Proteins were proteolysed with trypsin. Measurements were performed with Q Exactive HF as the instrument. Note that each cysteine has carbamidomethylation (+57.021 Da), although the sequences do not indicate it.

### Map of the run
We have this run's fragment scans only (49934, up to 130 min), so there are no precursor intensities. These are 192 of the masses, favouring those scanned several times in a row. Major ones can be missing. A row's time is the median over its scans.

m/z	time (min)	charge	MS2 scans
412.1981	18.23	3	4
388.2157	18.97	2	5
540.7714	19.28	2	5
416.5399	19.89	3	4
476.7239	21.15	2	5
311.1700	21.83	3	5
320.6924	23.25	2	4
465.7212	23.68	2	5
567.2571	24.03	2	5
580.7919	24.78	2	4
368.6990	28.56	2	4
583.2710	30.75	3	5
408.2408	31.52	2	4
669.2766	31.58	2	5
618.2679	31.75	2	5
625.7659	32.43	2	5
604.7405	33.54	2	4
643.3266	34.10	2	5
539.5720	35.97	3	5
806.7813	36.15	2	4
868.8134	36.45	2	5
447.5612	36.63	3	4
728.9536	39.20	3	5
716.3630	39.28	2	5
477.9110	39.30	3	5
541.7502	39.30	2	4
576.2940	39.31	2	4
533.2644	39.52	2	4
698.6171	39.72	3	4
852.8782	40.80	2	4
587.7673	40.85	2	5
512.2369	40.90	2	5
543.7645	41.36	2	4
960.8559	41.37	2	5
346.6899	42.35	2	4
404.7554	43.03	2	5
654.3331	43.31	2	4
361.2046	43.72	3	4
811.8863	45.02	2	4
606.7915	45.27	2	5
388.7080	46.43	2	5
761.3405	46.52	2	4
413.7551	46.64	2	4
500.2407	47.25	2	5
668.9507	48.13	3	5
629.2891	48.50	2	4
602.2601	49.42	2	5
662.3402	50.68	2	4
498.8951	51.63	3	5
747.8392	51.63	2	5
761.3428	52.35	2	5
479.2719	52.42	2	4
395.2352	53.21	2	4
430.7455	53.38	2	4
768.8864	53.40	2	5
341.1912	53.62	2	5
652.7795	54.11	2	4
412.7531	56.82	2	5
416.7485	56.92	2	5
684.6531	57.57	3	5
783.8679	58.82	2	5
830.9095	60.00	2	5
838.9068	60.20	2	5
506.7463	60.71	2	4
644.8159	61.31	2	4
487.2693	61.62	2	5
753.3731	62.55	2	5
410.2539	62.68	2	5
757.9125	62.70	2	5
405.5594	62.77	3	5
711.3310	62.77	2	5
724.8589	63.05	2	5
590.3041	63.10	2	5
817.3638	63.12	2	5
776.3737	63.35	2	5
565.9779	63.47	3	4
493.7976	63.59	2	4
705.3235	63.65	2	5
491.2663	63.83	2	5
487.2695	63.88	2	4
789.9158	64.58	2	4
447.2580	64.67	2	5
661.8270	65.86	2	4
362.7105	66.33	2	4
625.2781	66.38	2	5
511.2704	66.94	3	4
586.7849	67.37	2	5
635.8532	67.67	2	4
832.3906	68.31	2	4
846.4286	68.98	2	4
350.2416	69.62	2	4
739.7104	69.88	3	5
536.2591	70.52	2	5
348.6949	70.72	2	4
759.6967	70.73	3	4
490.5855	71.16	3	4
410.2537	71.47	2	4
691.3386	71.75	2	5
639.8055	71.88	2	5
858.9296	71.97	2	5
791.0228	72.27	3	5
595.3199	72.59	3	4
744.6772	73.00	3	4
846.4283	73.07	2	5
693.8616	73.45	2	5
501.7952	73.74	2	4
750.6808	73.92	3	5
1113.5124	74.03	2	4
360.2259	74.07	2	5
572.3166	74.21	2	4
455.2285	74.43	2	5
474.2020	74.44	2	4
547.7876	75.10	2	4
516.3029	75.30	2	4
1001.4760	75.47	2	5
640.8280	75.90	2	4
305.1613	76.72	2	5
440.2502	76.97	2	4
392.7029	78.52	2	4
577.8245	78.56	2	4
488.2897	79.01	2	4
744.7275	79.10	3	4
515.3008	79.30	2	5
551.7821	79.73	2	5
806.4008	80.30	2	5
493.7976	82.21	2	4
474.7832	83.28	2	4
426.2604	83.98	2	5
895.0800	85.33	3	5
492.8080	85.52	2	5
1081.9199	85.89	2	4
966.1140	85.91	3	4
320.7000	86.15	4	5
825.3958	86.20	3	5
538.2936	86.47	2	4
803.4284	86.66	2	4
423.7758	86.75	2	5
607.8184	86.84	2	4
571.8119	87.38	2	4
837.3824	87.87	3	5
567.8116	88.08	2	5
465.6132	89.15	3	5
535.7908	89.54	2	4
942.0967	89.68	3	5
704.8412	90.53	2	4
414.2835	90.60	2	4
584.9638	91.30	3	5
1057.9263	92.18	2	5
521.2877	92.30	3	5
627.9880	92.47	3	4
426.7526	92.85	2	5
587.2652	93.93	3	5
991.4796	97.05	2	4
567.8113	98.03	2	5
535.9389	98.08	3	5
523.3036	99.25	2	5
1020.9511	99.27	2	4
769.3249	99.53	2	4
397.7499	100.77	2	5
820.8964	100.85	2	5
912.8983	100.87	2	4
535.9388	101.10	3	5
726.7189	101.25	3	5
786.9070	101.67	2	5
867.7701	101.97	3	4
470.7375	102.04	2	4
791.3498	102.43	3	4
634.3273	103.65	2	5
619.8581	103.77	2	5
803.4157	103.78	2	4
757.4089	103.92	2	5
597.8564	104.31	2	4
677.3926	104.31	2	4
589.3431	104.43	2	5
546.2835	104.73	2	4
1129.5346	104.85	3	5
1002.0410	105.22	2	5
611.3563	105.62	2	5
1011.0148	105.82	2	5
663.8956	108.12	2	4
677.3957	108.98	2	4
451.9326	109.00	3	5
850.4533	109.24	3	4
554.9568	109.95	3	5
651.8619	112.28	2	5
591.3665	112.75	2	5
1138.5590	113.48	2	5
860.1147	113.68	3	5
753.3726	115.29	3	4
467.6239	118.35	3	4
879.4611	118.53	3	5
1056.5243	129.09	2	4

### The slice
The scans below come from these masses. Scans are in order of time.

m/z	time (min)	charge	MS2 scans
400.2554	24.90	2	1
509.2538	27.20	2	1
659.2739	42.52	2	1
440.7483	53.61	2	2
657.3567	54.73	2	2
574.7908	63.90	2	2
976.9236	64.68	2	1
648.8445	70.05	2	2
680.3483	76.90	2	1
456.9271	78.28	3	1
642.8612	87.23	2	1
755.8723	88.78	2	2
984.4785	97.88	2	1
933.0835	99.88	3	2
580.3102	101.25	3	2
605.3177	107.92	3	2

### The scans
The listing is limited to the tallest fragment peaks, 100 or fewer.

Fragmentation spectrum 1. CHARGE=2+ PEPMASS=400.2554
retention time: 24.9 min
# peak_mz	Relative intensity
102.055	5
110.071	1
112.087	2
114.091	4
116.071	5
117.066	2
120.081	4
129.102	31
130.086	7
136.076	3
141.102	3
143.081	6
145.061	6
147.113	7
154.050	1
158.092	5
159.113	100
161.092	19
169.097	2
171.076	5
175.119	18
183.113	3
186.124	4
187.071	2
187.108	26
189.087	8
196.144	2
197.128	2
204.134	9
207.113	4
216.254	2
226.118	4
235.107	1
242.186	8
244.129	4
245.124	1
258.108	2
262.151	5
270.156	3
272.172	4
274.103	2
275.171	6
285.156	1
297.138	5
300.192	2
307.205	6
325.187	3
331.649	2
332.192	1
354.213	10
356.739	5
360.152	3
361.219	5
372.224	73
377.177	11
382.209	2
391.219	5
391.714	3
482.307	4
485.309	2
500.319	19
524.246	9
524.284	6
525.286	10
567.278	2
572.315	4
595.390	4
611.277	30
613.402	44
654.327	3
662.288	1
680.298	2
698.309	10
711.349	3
Identified fragments: 159.113 is a2, 372.224 is y4, 613.402 is y6, 129.102 is y1-H2O, 187.108 is b2, 500.319 is y5, 354.213 is y4-H2O, 204.134 is y2, 242.186 is internal LK, 147.113 is y1, 130.086 is y1-NH3, 307.205 is y6++, 275.171 is y3, 356.739 is y7++, 226.118 is internal PAG, 186.124 is y2-H2O, 300.192 is b3, 169.097 is b2-H2O
Assignment: SVLKPAGK
Conf.: high, 99%
Competing matches: n/a

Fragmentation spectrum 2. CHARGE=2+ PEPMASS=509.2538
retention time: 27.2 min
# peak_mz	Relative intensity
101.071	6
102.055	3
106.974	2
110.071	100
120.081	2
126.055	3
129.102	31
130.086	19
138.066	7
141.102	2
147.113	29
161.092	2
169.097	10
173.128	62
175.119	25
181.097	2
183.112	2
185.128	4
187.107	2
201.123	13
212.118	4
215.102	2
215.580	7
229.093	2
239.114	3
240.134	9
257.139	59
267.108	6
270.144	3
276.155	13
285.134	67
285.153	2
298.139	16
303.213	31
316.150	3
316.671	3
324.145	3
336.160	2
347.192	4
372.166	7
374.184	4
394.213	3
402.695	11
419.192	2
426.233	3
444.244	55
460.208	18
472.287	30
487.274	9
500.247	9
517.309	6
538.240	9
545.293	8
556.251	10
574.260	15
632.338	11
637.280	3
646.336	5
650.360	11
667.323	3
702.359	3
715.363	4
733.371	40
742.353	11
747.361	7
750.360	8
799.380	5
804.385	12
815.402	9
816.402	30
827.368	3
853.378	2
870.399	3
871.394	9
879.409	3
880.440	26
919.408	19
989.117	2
Identified fragments: 110.071 is imm H, 285.134 is b2, 257.139 is a2, 444.244 is y4, 733.371 is y7, 129.102 is y1-H2O, 147.113 is y1, 880.440 is y8, 130.086 is y1-NH3, 298.139 is internal PAE, 574.260 is b5, 276.155 is y2, 742.353 is b7, 556.251 is b5-H2O, 169.097 is internal PA, 500.247 is p-H2O++, 871.394 is b8, 545.293 is y5, 372.166 is b3, 646.336 is y6, 715.363 is y7-H2O, 347.192 is y3, 426.233 is y4-H2O, 102.055 is imm E, 270.144 is internal TPA, 853.378 is b8-H2O, 336.160 is b6++, 141.102 is internal PA-CO, 120.081 is imm F
Assignment: HFSTTPAEK
Conf.: high, 99%
Competing matches: n/a

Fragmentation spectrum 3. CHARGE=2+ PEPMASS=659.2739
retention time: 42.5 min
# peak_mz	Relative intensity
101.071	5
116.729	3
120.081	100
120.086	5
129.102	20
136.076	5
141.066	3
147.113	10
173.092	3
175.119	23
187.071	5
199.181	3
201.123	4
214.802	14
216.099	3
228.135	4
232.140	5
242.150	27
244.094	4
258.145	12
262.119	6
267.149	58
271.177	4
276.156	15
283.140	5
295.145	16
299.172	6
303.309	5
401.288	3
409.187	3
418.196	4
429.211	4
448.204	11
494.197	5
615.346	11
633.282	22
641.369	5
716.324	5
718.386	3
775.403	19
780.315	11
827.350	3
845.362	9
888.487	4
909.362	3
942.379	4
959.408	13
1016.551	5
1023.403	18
Identified fragments: 120.081 is imm F, 267.149 is a2, 633.282 is y6, 129.102 is y1-H2O, 1023.403 is y9, 295.145 is b2, 276.156 is y2, 959.408 is y9-CH4SO, 258.145 is y2-H2O, 448.204 is y4, 780.315 is y7, 147.113 is y1, 845.362 is y8-CH4SO, 262.119 is internal FN, 716.324 is y7-CH4SO, 101.071 is imm Q, 244.094 is internal NE, 909.362 is y8, 409.187 is b3, 216.099 is internal NE-CO
Assignment: FFNEM[+15.9949]GQGDEK
Conf.: high, 99%
Competing matches: n/a

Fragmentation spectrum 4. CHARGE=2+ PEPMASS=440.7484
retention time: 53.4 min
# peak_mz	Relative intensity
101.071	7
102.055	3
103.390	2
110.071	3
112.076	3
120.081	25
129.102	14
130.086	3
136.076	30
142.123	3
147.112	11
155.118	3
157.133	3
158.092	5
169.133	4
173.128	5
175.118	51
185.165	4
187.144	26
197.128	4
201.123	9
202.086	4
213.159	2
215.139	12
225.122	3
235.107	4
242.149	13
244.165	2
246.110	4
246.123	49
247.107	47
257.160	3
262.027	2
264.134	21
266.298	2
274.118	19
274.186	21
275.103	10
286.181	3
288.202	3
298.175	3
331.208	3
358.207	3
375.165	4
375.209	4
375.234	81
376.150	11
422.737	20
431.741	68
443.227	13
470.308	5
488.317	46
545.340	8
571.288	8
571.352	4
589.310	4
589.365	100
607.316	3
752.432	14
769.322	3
Identified fragments: 589.365 is y5, 375.234 is y3, 431.741 is p-H2O++, 175.118 is y1, 488.317 is y4, 136.076 is imm Y, 187.144 is internal TL-CO, 274.186 is y2, 264.134 is a2, 274.118 is b2-H2O, 752.432 is y6, 215.139 is internal TL, 376.150 is b3-NH3, 275.103 is b2-NH3, 201.123 is internal TV, 101.071 is a1, 158.092 is y1-NH3, 173.128 is internal TV-CO, 470.308 is y4-H2O, 197.128 is internal TL-H2O, 571.352 is y5-H2O, 375.165 is b3-H2O, 257.160 is y2-NH3, 286.181 is y5-H2O++, 358.207 is y3-NH3
Assignment: QYTLTVR
Conf.: high, 99%
Competing matches: n/a

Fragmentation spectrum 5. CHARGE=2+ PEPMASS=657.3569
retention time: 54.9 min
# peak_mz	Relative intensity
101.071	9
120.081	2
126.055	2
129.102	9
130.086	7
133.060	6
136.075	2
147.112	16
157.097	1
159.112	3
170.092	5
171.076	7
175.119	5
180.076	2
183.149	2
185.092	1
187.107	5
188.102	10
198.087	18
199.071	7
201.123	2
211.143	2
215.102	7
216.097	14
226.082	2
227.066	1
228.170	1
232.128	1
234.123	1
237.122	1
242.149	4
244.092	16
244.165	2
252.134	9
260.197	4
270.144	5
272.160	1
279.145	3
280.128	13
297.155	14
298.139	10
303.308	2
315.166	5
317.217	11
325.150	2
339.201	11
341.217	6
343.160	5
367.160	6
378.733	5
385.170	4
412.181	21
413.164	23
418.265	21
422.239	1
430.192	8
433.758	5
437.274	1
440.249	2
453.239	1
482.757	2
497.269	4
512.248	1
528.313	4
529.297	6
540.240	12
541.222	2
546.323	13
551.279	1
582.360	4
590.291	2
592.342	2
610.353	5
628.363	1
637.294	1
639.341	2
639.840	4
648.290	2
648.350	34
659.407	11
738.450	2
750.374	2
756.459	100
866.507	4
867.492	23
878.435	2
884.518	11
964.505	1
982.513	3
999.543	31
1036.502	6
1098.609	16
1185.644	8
Identified fragments: 756.459 is y7, 648.350 is p-H2O++, 999.543 is y9, 413.164 is b4-NH3, 867.492 is y8-NH3, 412.181 is b4-H2O, 418.265 is y4, 198.087 is b2-H2O, 1098.609 is y10, 244.092 is internal DQ, 147.112 is y1, 216.097 is b2, 297.155 is b3-H2O, 546.323 is y5, 540.240 is b5-H2O, 884.518 is y8, 317.217 is y3, 339.201 is internal QPL, 659.407 is y6, 188.102 is a2, 298.139 is b3-NH3, 101.071 is a1, 129.102 is y1-H2O, 430.192 is b4, 1185.644 is y11, 199.071 is b2-NH3, 215.102 is internal VD, 130.086 is y1-NH3, 529.297 is y5-NH3, 1036.502 is b10-H2O, 315.166 is b3, 433.758 is y8-H2O++, 378.733 is y7++, 187.107 is internal SV, 343.160 is internal VDQ, 610.353 is internal PLQTGI, 497.269 is internal PLQTG, 242.149 is internal LQ, 260.197 is y2, 866.507 is y8-H2O, 528.313 is y5-H2O, 159.112 is internal SV-CO, 982.513 is y9-NH3, 440.249 is internal PLQT, 738.450 is y7-H2O, 878.435 is b8-H2O, 211.143 is internal PL, 183.149 is internal PL-CO, 750.374 is b7-H2O, 541.222 is b5-NH3, 637.294 is b6-H2O, 272.160 is internal TGI
Assignment: QSVDQPLQTGIK
Conf.: high, 99%
Competing matches: n/a

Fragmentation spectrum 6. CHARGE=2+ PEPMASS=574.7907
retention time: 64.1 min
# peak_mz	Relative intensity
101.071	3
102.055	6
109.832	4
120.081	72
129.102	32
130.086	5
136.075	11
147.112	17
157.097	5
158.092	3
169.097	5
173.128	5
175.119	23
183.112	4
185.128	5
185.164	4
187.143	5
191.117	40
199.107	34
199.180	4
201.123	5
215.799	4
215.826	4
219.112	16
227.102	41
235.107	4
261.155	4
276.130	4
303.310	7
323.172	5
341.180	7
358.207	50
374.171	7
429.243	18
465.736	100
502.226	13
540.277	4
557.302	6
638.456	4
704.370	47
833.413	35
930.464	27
Identified fragments: 465.736 is y8++, 120.081 is imm F, 358.207 is y3, 704.370 is y6, 227.102 is internal PE, 191.117 is a2, 833.413 is y7, 199.107 is internal PE-CO, 129.102 is y1-H2O, 930.464 is y8, 429.243 is y4, 147.112 is y1, 219.112 is b2, 502.226 is internal PEFQ, 374.171 is internal PEF, 341.180 is y3-NH3, 557.302 is y5, 102.055 is imm E, 169.097 is internal AP, 130.086 is y1-NH3, 261.155 is y2, 540.277 is y5-NH3, 101.071 is imm Q
Assignment: FAPEFQAPNK
Conf.: high, 99%
Competing matches: n/a

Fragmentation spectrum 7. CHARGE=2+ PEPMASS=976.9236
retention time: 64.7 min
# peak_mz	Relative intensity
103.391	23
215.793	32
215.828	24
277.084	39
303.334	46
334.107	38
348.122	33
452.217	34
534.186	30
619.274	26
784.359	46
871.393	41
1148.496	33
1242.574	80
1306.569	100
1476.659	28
Identified fragments: 1306.569 is y13, 1242.574 is y13-CH4SO, 784.359 is y8, 871.393 is y9, 277.084 is internal EM[+15.9949], 334.107 is internal M[+15.9949]EG, 452.217 is y4, 1148.496 is y11, 348.122 is b3, 534.186 is b5, 1476.659 is y15
Assignment: AEM[+15.9949]EGISANYSGAGFTGM[+15.9949]K
Conf.: fairly high, 90%
Competing matches: n/a

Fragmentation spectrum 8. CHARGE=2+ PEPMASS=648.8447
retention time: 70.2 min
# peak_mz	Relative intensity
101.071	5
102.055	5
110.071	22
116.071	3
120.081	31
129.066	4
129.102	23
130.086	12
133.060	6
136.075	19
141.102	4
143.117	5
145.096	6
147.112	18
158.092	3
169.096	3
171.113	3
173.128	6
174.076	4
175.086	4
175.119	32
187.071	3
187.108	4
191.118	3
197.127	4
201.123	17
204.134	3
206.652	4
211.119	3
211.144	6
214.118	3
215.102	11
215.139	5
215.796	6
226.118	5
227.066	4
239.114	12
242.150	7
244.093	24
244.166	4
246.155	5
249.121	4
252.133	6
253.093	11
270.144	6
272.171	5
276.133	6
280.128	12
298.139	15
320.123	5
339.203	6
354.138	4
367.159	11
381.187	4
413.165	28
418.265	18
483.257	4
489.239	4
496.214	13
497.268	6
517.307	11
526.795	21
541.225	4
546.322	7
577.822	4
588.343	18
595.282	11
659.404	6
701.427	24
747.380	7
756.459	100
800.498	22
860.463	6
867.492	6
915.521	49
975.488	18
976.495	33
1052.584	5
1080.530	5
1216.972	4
Compared with scan 5, the neutral mass is about 17.02 Da lighter. Shared peaks include that scan's y1, y4, y5, y6 and y7. Moved by the same mass: that scan's b3 to 298.139, b4 to 413.165.
Identified fragments: 756.459 is y7, 413.165 is b4, 129.102 is y1-H2O, 147.112 is y1, 418.265 is y4, 298.139 is b3, 130.086 is y1-NH3, 280.128 is b3-H2O, 546.322 is y5, 270.144 is a3, 867.492 is y8-NH3, 339.203 is internal QPL, 659.404 is y6, 497.268 is internal PLQTG, 101.071 is imm Q, 541.225 is b5
Assignment: [-17.0265]-QSVDQPLQTGIK
Conf.: high, 99%
Competing matches: n/a

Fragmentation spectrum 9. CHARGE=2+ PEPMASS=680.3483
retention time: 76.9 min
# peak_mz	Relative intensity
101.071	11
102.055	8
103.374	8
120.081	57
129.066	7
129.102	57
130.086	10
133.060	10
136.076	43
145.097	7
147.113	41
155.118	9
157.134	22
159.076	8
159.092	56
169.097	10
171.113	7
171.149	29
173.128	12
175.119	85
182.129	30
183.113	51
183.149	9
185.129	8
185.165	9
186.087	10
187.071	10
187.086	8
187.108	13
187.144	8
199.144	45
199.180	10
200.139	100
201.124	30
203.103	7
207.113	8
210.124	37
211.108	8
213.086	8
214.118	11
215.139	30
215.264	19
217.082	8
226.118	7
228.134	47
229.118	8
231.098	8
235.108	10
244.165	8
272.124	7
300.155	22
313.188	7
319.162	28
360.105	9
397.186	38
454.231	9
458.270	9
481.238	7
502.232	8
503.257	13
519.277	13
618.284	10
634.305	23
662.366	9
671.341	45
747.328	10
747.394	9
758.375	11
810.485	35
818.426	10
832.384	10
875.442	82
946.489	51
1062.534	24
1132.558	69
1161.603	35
Identified fragments: 200.139 is a2, 875.442 is y9, 1132.558 is y11, 129.102 is y1-H2O, 159.092 is imm W, 183.113 is internal TV-H2O, 946.489 is y10, 228.134 is b2, 671.341 is p-H2O++, 147.113 is y1, 397.186 is b3-NH3, 210.124 is b2-H2O, 201.124 is internal TV, 319.162 is y3, 634.305 is y6, 300.155 is internal AID, 157.134 is internal AI-CO, 519.277 is y5, 173.128 is internal TV-CO, 101.071 is a1, 818.426 is y8, 130.086 is y1-NH3, 747.394 is y7, 185.129 is internal AI, 217.082 is internal DT, 211.108 is b2-NH3, 229.118 is internal ID, 272.124 is internal VGD, 313.188 is internal AGAI, 129.066 is internal AG
Assignment: QVWAGAIDTVGDK
Conf.: high, 99%
Competing matches: n/a

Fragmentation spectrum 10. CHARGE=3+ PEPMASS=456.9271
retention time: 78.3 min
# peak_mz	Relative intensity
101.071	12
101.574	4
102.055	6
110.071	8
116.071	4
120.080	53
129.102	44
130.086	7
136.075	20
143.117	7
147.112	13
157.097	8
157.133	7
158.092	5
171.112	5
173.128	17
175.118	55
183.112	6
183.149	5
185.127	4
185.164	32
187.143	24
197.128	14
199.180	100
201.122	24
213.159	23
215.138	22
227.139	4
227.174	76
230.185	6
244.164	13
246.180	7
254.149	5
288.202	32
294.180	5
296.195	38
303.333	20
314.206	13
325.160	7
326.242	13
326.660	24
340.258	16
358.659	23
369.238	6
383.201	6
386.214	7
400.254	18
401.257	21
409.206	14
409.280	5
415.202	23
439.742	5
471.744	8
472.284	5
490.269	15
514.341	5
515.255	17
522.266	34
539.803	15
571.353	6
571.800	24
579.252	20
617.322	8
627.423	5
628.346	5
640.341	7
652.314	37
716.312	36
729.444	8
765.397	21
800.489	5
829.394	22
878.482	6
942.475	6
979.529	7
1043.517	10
Identified fragments: 199.180 is a2, 227.174 is b2, 175.118 is y1, 296.195 is internal LVT-H2O, 652.314 is y5-CH4SO, 716.312 is y5, 522.266 is y8++, 326.660 is y5-CH4SO++, 571.800 is y9++, 415.202 is y6++, 358.659 is y5++, 829.394 is y6, 765.397 is y6-CH4SO, 579.252 is y4, 515.255 is y4-CH4SO, 539.803 is y9-CH4SO++, 490.269 is y8-CH4SO++, 326.242 is b3, 314.206 is internal LVT, 101.071 is imm Q, 1043.517 is y8, 110.071 is imm H, 471.744 is y7++, 979.529 is y8-CH4SO, 386.214 is y3-CH4SO, 942.475 is y7, 383.201 is y6-CH4SO++, 878.482 is y7-CH4SO, 102.055 is imm E, 439.742 is y7-CH4SO++, 158.092 is y1-NH3, 409.280 is b4-H2O, 628.346 is y10++
Assignment: ILVTLLHEM[+15.9949]QR
Conf.: high, 99%
Competing matches: n/a

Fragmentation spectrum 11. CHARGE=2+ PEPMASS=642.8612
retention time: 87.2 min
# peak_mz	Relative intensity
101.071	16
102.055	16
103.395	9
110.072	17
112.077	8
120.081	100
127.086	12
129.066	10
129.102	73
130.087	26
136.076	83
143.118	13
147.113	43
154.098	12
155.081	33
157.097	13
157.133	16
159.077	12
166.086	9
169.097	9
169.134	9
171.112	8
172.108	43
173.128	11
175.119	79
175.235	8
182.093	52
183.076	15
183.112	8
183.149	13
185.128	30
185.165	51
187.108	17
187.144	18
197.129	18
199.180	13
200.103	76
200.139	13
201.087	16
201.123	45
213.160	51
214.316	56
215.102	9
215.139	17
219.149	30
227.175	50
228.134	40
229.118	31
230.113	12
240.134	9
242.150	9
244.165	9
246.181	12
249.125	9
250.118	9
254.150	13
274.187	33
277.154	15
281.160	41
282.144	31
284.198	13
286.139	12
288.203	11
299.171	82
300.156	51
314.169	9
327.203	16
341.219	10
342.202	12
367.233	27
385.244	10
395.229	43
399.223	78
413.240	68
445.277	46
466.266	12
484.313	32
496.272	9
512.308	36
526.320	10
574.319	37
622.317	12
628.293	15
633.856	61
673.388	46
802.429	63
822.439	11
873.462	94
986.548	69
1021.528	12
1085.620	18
Identified fragments: 873.462 is y8, 299.171 is b3, 200.103 is b2, 129.102 is y1-H2O, 986.548 is y9, 413.240 is internal VLAE, 802.429 is y7, 633.856 is p-H2O++, 182.093 is b2-H2O, 300.156 is internal AEV, 673.388 is y6, 445.277 is y4, 395.229 is b4-NH3, 147.113 is y1, 172.108 is a2, 281.160 is b3-H2O, 574.319 is y5, 282.144 is b3-NH3, 130.087 is y1-NH3, 1085.620 is y10, 102.055 is imm E, 101.071 is a1, 183.076 is b2-NH3, 284.198 is internal AVL, 246.181 is y2, 1021.528 is b10-H2O, 466.266 is b5-NH3, 822.439 is b8-H2O, 314.169 is internal LAE
Assignment: QAVLAEVEAQVK
Conf.: high, 99%
Competing matches: n/a

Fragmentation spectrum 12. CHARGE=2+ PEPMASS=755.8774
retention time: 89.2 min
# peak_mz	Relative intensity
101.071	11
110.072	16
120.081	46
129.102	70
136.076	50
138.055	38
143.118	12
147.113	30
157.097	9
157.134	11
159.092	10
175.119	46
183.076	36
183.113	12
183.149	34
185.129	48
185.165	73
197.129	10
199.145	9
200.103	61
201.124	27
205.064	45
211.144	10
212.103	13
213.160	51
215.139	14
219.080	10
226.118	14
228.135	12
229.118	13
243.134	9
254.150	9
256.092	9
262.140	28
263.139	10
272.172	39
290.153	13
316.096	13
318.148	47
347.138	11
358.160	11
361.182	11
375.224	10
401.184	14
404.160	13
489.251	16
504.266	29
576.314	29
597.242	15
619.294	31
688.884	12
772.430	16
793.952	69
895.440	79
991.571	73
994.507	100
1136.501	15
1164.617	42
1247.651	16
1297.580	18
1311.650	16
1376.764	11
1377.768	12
Identified fragments: 994.507 is y8, 895.440 is y7, 129.102 is y1-H2O, 200.103 is b2, 136.076 is imm Y, 318.148 is internal M[+15.9949]GI, 1164.617 is y10, 183.076 is b2-NH3, 619.294 is y5, 147.113 is y1, 504.266 is y4, 262.140 is y2, 1311.650 is y11, 1247.651 is y11-CH4SO, 404.160 is b4, 101.071 is imm Q, 347.138 is b3, 358.160 is internal IDE, 375.224 is y3
Assignment: AQM[+15.9949]GIVYIDEIDK
Conf.: high, 99%
Competing matches: n/a

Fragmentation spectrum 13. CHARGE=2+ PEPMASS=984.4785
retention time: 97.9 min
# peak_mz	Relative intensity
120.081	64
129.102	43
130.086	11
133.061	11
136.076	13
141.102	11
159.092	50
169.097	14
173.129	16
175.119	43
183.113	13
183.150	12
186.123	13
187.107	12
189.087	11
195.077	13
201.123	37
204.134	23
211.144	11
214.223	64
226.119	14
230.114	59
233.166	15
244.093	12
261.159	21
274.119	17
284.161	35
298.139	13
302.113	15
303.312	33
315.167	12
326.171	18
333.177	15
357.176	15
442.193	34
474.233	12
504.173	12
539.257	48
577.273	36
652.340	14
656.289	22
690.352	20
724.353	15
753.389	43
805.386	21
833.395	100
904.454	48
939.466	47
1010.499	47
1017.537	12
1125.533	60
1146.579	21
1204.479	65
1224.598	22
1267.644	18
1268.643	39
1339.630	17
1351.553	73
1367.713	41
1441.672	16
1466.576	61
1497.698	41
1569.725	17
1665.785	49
Identified fragments: 833.395 is y16++, 1125.533 is y10, 230.114 is internal AGT, 159.092 is imm W, 1665.785 is y16, 539.257 is y5, 1010.499 is y9, 939.466 is y8, 753.389 is y7, 175.119 is y1, 1497.698 is y14, 284.161 is b3-H2O, 442.193 is internal PAGTD, 1224.598 is y11, 1339.630 is y12, 652.340 is y6, 226.119 is internal PAG, 136.076 is imm Y, 315.167 is internal LGGS, 189.087 is b2
Assignment: STLPAGTDVDAWTLGGSYR selected as M+1
Conf.: high, 99%
Competing matches: n/a

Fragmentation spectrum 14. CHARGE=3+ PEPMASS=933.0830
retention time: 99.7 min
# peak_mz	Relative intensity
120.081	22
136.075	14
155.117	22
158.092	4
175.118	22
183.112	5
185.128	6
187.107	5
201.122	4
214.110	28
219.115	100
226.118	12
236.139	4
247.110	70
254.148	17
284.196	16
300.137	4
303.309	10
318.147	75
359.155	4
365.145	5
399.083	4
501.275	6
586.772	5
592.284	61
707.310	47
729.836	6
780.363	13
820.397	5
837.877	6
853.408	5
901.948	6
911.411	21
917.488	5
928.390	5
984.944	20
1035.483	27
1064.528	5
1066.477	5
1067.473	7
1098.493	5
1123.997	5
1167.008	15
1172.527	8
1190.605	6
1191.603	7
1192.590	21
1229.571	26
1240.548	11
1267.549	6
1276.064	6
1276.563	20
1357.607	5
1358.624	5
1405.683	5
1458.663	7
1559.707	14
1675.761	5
Identified fragments: none
Assignment: not identified

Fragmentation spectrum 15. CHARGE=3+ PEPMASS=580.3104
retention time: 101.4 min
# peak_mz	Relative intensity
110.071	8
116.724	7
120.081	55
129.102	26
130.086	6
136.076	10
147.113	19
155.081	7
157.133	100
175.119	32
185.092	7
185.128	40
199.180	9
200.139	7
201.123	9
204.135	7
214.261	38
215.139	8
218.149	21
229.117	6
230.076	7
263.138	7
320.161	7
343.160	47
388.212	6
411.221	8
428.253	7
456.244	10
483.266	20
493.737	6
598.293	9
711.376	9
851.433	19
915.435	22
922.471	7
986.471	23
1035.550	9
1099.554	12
Identified fragments: 157.133 is a2, 343.160 is internal IND, 185.128 is b2, 129.102 is y1-H2O, 986.471 is y10, 915.435 is y9, 218.149 is y2, 483.266 is y5, 851.433 is y9-CH4SO, 147.113 is y1, 1099.554 is y11, 456.244 is internal IIND, 201.123 is y2-NH3, 598.293 is y6, 711.376 is y7, 1035.550 is y11-CH4SO, 110.071 is imm H, 922.471 is y10-CH4SO, 230.076 is internal ND, 200.139 is y2-H2O, 229.117 is internal DI, 493.737 is y10++, 130.086 is y1-NH3
Assignment: AIINDILAGM[+15.9949]LDAGHAK
Conf.: high, 99%
Competing matches: n/a

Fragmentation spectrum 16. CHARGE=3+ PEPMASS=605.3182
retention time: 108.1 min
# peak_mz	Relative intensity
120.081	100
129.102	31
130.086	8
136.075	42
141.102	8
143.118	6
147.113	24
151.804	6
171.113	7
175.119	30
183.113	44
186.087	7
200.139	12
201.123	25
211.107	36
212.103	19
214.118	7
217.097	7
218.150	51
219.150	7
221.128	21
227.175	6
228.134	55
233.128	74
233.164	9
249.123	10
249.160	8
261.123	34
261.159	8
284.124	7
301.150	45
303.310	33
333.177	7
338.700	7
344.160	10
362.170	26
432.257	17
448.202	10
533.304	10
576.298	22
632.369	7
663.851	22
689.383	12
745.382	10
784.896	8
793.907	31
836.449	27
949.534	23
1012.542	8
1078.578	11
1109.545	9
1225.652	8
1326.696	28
Identified fragments: 120.081 is imm F, 233.128 is internal PY-CO, 228.134 is b2, 218.150 is y2, 136.075 is imm Y, 211.107 is b2-NH3, 261.123 is internal PY, 129.102 is y1-H2O, 793.907 is y13++, 1326.696 is y11, 836.449 is y7, 362.170 is internal PYT, 201.123 is y2-NH3, 147.113 is y1, 949.534 is y8, 576.298 is y5, 663.851 is y11++, 221.128 is internal TF-CO, 212.103 is internal NP, 689.383 is y6, 200.139 is a2, 1078.578 is y9, 344.160 is internal PYT-H2O, 249.123 is internal TF, 745.382 is y12++, 448.202 is y4, 233.164 is internal LF-CO, 130.086 is y1-NH3, 261.159 is internal LF, 784.896 is y13-H2O++, 1225.652 is y10, 333.177 is y3
Assignment: LNPYTFELFLKDDAK
Conf.: high, 99%
Competing matches: n/a

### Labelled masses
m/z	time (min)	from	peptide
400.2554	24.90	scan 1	SVLKPAGK
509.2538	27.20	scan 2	HFSTTPAEK
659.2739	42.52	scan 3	FFNEM[+15.9949]GQGDEK
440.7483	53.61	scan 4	QYTLTVR
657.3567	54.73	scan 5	QSVDQPLQTGIK
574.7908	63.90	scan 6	FAPEFQAPNK
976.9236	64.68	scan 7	AEM[+15.9949]EGISANYSGAGFTGM[+15.9949]K
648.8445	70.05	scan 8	[-17.0265]-QSVDQPLQTGIK
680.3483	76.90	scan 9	QVWAGAIDTVGDK
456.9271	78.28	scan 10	ILVTLLHEM[+15.9949]QR
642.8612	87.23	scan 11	QAVLAEVEAQVK
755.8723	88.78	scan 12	AQM[+15.9949]GIVYIDEIDK
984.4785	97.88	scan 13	STLPAGTDVDAWTLGGSYR selected as M+1
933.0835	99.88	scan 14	unknown
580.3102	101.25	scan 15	AIINDILAGM[+15.9949]LDAGHAK
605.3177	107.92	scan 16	LNPYTFELFLKDDAK